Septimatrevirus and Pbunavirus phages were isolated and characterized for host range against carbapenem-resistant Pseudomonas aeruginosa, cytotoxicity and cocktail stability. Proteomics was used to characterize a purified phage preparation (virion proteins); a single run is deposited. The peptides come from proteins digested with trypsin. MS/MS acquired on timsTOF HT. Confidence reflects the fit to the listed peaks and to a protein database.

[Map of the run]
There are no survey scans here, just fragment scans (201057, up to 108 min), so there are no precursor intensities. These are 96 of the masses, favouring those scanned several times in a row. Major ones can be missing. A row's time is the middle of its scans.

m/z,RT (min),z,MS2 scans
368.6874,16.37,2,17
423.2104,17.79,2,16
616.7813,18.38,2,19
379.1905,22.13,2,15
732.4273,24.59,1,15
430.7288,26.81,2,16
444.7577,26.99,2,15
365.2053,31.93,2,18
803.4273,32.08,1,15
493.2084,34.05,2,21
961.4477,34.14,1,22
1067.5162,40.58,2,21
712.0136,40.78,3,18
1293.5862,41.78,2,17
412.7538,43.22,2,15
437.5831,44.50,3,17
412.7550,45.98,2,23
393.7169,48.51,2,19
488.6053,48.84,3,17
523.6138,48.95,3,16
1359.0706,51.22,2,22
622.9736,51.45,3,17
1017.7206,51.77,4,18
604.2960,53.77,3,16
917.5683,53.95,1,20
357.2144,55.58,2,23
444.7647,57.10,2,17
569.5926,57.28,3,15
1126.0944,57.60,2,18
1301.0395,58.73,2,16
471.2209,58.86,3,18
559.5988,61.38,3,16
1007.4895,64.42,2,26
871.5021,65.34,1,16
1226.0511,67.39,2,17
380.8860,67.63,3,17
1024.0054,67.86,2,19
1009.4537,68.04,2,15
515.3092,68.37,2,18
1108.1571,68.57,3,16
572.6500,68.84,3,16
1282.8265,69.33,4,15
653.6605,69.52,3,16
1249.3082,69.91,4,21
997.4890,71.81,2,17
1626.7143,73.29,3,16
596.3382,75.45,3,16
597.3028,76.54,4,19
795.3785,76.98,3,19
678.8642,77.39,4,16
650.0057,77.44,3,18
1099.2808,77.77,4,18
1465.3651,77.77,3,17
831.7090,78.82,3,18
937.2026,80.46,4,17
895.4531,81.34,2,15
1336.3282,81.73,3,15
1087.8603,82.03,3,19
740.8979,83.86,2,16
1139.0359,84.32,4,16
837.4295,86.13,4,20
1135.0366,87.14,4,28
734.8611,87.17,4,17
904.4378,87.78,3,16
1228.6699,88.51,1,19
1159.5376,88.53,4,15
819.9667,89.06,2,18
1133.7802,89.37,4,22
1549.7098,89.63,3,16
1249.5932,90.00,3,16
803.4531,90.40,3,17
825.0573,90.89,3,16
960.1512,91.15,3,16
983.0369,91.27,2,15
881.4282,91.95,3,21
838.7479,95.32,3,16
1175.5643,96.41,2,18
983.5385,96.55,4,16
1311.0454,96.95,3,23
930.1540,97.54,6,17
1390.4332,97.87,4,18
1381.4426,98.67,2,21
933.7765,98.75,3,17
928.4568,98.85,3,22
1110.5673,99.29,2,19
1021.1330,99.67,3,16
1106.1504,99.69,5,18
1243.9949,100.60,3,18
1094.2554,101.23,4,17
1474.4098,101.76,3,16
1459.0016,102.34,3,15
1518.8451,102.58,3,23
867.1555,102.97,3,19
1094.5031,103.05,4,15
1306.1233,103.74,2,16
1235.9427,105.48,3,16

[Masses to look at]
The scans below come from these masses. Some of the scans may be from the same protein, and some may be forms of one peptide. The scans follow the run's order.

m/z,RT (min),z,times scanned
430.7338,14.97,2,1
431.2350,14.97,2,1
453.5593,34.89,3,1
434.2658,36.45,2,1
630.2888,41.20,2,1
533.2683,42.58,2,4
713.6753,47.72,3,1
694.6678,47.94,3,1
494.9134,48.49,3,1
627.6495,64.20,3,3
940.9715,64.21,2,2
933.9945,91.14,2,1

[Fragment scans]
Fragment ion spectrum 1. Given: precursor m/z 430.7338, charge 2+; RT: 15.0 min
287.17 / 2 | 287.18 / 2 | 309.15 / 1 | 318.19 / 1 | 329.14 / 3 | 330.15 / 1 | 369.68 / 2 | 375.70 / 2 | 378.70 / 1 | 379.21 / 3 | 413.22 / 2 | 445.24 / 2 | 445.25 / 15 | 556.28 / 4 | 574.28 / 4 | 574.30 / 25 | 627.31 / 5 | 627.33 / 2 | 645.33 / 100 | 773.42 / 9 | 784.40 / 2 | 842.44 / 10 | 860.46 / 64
Assigned peaks: 645.33: y6 | 860.46: prec | 574.30: y5 | 445.25: y4 | 773.42: y7 | 627.31: y6-H2O | 556.28: y5-H2O | 287.17: b3 | 378.70: y7-NH3²⁺
Proposed peptide: SKAEQAAR
How sure: 99%

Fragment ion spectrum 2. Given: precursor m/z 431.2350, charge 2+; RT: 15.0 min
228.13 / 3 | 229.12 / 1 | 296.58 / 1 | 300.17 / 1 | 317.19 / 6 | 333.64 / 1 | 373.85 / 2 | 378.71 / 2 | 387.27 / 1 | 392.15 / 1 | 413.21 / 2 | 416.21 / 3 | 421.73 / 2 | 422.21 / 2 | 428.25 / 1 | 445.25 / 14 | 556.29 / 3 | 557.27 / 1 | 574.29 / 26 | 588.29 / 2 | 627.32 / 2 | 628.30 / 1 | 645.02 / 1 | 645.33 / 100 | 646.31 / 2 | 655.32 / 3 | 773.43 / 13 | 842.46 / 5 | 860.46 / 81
Assigned peaks: 645.33: y6 | 860.46: prec | 574.29: y5 | 445.25: y4 | 773.43: y7 | 317.19: y3 | 416.21: b4 | 556.29: y5-H2O | 421.73: prec-H2O²⁺ | 627.32: y6-H2O | 300.17: y3-NH3 | 557.27: y5-NH3 | 628.30: y6-NH3
Proposed peptide: SKAEQAAR with an M+1 precursor
How sure: 99%

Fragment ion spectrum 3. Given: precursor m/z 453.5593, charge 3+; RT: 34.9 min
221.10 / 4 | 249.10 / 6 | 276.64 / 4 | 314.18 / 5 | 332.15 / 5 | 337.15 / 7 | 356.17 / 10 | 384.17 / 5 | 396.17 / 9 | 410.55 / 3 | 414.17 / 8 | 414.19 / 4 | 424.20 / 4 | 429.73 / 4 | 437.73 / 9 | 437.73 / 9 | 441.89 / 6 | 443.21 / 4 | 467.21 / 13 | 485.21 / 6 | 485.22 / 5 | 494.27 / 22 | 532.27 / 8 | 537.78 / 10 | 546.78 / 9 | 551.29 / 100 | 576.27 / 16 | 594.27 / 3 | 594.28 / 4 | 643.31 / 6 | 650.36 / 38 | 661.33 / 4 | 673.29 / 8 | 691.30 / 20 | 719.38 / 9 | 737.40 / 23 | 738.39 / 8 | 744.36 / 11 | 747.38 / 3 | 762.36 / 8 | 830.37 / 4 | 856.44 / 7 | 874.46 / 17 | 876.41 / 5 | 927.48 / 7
Assigned peaks: 551.29: y5 | 650.36: y6 | 494.27: y4 | 691.30: b6-H2O | 467.21: b4-H2O | 537.78: y10-H2O²⁺ | 396.17: b3-H2O | 437.73: y8²⁺ | 719.38: y7-H2O | 546.78: y10²⁺ | 414.17: b3 | 927.48: y9-H2O | 856.44: y8-H2O | 485.21: b4 | 249.10: b2-H2O | 314.18: y3-NH3 | 424.20: b8-H2O²⁺
Proposed peptide: EHFAHSVGYVGR
How sure: 99%

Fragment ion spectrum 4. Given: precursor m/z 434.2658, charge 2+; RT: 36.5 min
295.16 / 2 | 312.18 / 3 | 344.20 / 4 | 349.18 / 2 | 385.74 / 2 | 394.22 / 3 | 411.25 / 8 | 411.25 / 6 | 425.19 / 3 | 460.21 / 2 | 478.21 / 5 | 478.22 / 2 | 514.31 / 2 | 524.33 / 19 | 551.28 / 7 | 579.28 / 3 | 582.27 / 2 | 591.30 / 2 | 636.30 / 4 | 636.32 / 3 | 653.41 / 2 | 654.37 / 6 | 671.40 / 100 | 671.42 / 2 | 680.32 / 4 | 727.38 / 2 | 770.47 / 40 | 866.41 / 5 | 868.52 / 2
Assigned peaks: 671.40: y5 | 770.47: y6 | 524.33: y4 | 411.25: y3 | 654.37: y5-NH3 | 344.20: b3 | 394.22: y3-NH3 | 312.18: y2 | 295.16: y2-NH3 | 385.74: y6²⁺
Proposed peptide: PVFIVHR
How sure: 99%

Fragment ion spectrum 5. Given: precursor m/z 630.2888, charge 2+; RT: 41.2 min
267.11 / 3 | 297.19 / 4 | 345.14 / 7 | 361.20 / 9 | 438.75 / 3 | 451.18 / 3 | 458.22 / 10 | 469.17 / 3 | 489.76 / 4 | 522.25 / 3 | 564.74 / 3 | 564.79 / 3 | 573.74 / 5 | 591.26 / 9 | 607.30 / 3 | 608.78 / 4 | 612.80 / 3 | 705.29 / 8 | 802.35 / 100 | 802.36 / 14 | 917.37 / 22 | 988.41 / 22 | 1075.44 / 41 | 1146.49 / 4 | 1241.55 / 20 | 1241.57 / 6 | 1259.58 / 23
Assigned peaks: 802.35: y6 | 1075.44: y9 | 917.37: y7 | 988.41: y8 | 458.22: b5 | 591.26: y4 | 361.20: y2 | 705.29: y5 | 345.14: internal ASAD | 573.74: y10²⁺ | 1146.49: y10 | 564.74: y10-H2O²⁺
Proposed peptide: IASADPNDDWR
How sure: 99%

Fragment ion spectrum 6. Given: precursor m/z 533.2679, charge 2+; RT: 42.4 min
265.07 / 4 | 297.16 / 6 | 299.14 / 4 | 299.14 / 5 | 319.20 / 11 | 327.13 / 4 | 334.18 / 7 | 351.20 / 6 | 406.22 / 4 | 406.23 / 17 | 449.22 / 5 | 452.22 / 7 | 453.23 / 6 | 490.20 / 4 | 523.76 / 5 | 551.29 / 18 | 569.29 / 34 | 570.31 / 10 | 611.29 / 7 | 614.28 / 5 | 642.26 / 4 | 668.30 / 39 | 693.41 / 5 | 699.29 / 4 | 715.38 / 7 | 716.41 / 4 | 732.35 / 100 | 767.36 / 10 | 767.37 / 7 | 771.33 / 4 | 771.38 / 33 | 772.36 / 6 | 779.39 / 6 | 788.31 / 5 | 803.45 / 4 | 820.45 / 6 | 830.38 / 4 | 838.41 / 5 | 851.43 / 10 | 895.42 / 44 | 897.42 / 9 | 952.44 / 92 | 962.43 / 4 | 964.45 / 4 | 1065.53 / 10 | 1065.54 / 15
Assigned peaks: 732.35: y6 | 952.44: y8 | 895.42: y7 | 569.29: y5 | 551.29: y5-H2O | 406.23: y4 | 319.20: y3 | 1065.53: prec | 334.18: b3 | 327.13: internal YY | 490.20: internal YYY | 830.38: b7-H2O
Proposed peptide: LGYYYSTAK
How sure: 99%

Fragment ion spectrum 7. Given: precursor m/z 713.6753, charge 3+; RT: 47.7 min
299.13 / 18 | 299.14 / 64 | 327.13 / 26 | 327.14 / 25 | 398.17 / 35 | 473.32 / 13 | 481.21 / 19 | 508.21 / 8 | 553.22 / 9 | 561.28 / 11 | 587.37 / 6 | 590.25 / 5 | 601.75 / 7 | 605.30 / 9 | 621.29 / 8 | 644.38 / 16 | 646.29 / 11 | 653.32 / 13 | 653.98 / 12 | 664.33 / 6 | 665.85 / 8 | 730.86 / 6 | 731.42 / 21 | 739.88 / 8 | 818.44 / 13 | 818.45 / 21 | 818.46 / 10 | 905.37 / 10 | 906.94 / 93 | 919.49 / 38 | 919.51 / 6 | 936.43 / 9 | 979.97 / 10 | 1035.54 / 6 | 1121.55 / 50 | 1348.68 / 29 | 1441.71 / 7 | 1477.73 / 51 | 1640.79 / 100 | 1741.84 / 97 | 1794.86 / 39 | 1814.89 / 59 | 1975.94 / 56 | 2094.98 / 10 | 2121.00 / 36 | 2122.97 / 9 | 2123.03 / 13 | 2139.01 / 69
Assigned peaks: 1640.79: y14 | 1741.84: y15 | 906.94: y16²⁺ | 2139.01: prec | 299.14: a2 | 1975.94: y17 | 1477.73: y13 | 1121.55: y10 | 1794.86: y16-H2O | 919.49: y8 | 398.17: b3 | 1348.68: y12 | 327.13: b2 | 731.42: y6 | 818.45: y7 | 481.21: b4-H2O | 644.38: y5 | 473.32: y3 | 561.28: y10²⁺ | 979.97: y17-NH3²⁺ | 905.37: b7 | 587.37: y4 | 730.86: y13-NH3²⁺
Proposed peptide: YYATYENISDTSSGNK[+57.0215]LR
How sure: 70%

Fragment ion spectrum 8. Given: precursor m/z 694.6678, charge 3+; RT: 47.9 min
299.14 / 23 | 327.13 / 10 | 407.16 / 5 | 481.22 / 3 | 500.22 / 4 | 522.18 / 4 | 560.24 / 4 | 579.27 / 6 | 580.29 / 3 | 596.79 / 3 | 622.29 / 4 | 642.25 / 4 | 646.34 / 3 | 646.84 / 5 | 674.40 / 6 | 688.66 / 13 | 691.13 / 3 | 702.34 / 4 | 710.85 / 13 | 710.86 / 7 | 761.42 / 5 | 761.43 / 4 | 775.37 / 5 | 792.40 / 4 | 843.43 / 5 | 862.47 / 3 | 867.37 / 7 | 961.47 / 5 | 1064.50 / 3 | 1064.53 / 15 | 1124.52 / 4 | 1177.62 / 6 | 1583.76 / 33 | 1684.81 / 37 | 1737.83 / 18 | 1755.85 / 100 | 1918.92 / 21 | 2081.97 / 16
Assigned peaks: 1755.85: y16 | 1684.81: y15 | 1583.76: y14 | 299.14: a2 | 1918.92: y17 | 1737.83: y16-H2O | 2081.97: prec | 1064.53: y10 | 710.85: y13²⁺ | 688.66: prec-H2O³⁺ | 327.13: b2 | 1177.62: y11 | 674.40: y6 | 646.84: y12²⁺ isotope | 761.42: y7 | 702.34: y13-NH3²⁺ | 481.22: b4-H2O | 646.34: y12²⁺ | 862.47: y8
Proposed peptide: YYATYENISDTSSGNKLR
How sure: 99%

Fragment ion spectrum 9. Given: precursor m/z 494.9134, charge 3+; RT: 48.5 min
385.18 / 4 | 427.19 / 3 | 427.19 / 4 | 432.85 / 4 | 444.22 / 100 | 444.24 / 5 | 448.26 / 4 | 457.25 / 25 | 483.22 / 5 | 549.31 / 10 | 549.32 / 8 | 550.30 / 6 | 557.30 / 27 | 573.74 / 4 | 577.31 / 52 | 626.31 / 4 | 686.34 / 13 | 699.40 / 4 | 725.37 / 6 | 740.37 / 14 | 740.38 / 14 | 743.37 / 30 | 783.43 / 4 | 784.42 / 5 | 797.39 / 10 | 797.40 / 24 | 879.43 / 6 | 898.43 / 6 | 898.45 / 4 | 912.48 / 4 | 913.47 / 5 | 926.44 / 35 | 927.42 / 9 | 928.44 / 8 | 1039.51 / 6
Assigned peaks: 444.22: y4 | 577.31: b5 | 926.44: b8 | 743.37: y7 | 557.30: y5 | 797.40: b7 | 740.38: b6 | 686.34: y6 | 549.32: a5 | 1039.51: b9 | 725.37: y7-H2O | 427.19: y4-NH3
Proposed peptide: RLGSYYGELPGDR
How sure: 90%

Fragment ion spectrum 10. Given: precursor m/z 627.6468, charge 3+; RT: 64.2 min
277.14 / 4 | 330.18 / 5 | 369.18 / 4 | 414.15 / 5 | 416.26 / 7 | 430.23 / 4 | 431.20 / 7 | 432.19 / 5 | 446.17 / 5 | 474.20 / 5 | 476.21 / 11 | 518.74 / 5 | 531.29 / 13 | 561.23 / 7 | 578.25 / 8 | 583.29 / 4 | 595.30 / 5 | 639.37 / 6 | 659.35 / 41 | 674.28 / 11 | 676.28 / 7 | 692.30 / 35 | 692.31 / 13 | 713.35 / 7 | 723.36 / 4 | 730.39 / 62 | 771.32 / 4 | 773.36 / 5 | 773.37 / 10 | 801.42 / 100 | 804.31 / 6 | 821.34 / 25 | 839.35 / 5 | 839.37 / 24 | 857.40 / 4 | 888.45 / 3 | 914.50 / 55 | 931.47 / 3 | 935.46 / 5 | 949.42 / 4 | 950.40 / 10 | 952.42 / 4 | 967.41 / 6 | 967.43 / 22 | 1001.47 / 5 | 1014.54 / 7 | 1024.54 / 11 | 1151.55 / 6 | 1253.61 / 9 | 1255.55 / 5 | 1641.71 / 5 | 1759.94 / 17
Assigned peaks: 801.42: y7 | 730.39: y6 | 914.50: y8 | 659.35: y5 | 692.30: b6 | 839.37: b7 | 967.43: b8 | 531.29: y4 | 1024.54: y9-H2O | 674.28: b6-H2O | 950.40: b8-NH3 | 578.25: b5 | 713.35: y6-NH3 | 561.23: b5-NH3 | 416.26: y3 | 1151.55: b10 | 330.18: y5²⁺ | 949.42: b8-H2O
Proposed peptide: QQGYTNFQIAAQDLQR
How sure: 99%

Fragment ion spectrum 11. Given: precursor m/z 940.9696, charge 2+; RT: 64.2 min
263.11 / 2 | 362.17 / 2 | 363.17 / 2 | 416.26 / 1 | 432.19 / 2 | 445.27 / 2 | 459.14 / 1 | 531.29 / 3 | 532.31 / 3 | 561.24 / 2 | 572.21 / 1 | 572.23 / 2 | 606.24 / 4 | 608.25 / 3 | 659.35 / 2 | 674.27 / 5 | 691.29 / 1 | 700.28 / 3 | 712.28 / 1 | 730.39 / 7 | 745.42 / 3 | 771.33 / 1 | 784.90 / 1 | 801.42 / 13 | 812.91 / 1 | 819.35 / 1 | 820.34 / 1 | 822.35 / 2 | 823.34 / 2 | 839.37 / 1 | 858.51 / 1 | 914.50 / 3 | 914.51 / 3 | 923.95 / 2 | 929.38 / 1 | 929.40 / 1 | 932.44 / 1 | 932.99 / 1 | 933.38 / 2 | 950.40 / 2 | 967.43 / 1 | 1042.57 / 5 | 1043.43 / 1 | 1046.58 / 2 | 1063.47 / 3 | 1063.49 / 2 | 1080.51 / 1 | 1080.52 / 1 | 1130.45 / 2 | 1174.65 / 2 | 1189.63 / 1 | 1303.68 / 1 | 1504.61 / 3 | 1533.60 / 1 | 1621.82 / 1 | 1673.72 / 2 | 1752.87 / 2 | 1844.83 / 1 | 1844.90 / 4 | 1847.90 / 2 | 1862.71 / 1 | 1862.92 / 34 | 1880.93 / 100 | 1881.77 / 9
Same neutral mass as scan 10, in a different charge state and at about the same time. Shared peaks include that scan's b7, b8, y3, y4, y5, y6, y7 and y8.
Assigned peaks: 1880.93: prec | 801.42: y7 | 730.39: y6 | 1042.57: y9 | 531.29: y4 | 914.50: y8 | 561.24: b5-NH3 | 659.35: y5 | 950.40: b8-NH3 | 1752.87: y15 | 1063.49: b9-NH3 | 822.35: b7-NH3 | 839.37: b7 | 1189.63: y10 | 932.44: prec-NH3²⁺ | 812.91: y14²⁺ | 1080.51: b9 | 1303.68: y11 | 416.26: y3 | 967.43: b8
Proposed peptide: QQGYTNFQIAAQDLQR
How sure: 99%
Looks chimeric with: FNTMNTGASTINVSGLGAK, 2+, precursor 941.97. Ions: 363.17: b3 | 532.31: y6 | 608.25: b5 | 745.42: y8 | 1046.58: y11 | 1174.65: y13 | 1621.82: y17

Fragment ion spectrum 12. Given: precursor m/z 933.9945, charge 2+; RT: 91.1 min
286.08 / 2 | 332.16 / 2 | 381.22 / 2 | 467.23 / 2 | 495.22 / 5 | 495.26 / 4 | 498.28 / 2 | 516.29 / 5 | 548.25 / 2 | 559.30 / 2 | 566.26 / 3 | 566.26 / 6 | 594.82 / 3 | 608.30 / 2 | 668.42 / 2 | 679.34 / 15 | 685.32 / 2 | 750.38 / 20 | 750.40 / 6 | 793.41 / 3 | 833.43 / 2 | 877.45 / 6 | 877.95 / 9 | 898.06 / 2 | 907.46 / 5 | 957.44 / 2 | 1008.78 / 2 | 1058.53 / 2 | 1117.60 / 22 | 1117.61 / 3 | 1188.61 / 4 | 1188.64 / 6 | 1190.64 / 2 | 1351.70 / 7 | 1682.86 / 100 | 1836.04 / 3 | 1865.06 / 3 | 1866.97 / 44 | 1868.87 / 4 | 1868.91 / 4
Assigned peaks: 1682.86: y15 | 1866.97: prec | 1117.60: y10 | 750.38: b7 | 679.34: b6 | 877.95: y16²⁺ isotope | 1351.70: y12 | 1188.64: y11 | 566.26: internal PSFYA | 877.45: y16²⁺ | 495.22: internal PSFY | 516.29: b5 | 907.46: y8 | 1188.61: b11 | 495.26: y4 | 793.41: y7 | 594.82: y11²⁺ | 498.28: b5-H2O | 559.30: y10²⁺ | 833.43: y15-NH3²⁺ | 381.22: y3 | 332.16: internal PSF
Proposed peptide: IAPSFYAPLNNLANSFK
How sure: 99%

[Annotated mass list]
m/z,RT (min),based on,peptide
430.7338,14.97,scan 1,SKAEQAAR
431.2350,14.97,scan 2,SKAEQAAR with an M+1 precursor
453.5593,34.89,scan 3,EHFAHSVGYVGR
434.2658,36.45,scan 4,PVFIVHR
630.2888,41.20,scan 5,IASADPNDDWR
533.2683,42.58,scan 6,LGYYYSTAK
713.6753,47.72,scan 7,YYATYENISDTSSGNK[+57.0215]LR (uncertain)
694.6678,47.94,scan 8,YYATYENISDTSSGNKLR
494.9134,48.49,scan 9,RLGSYYGELPGDR
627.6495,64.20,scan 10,QQGYTNFQIAAQDLQR
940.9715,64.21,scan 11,QQGYTNFQIAAQDLQR
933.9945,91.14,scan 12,IAPSFYAPLNNLANSFK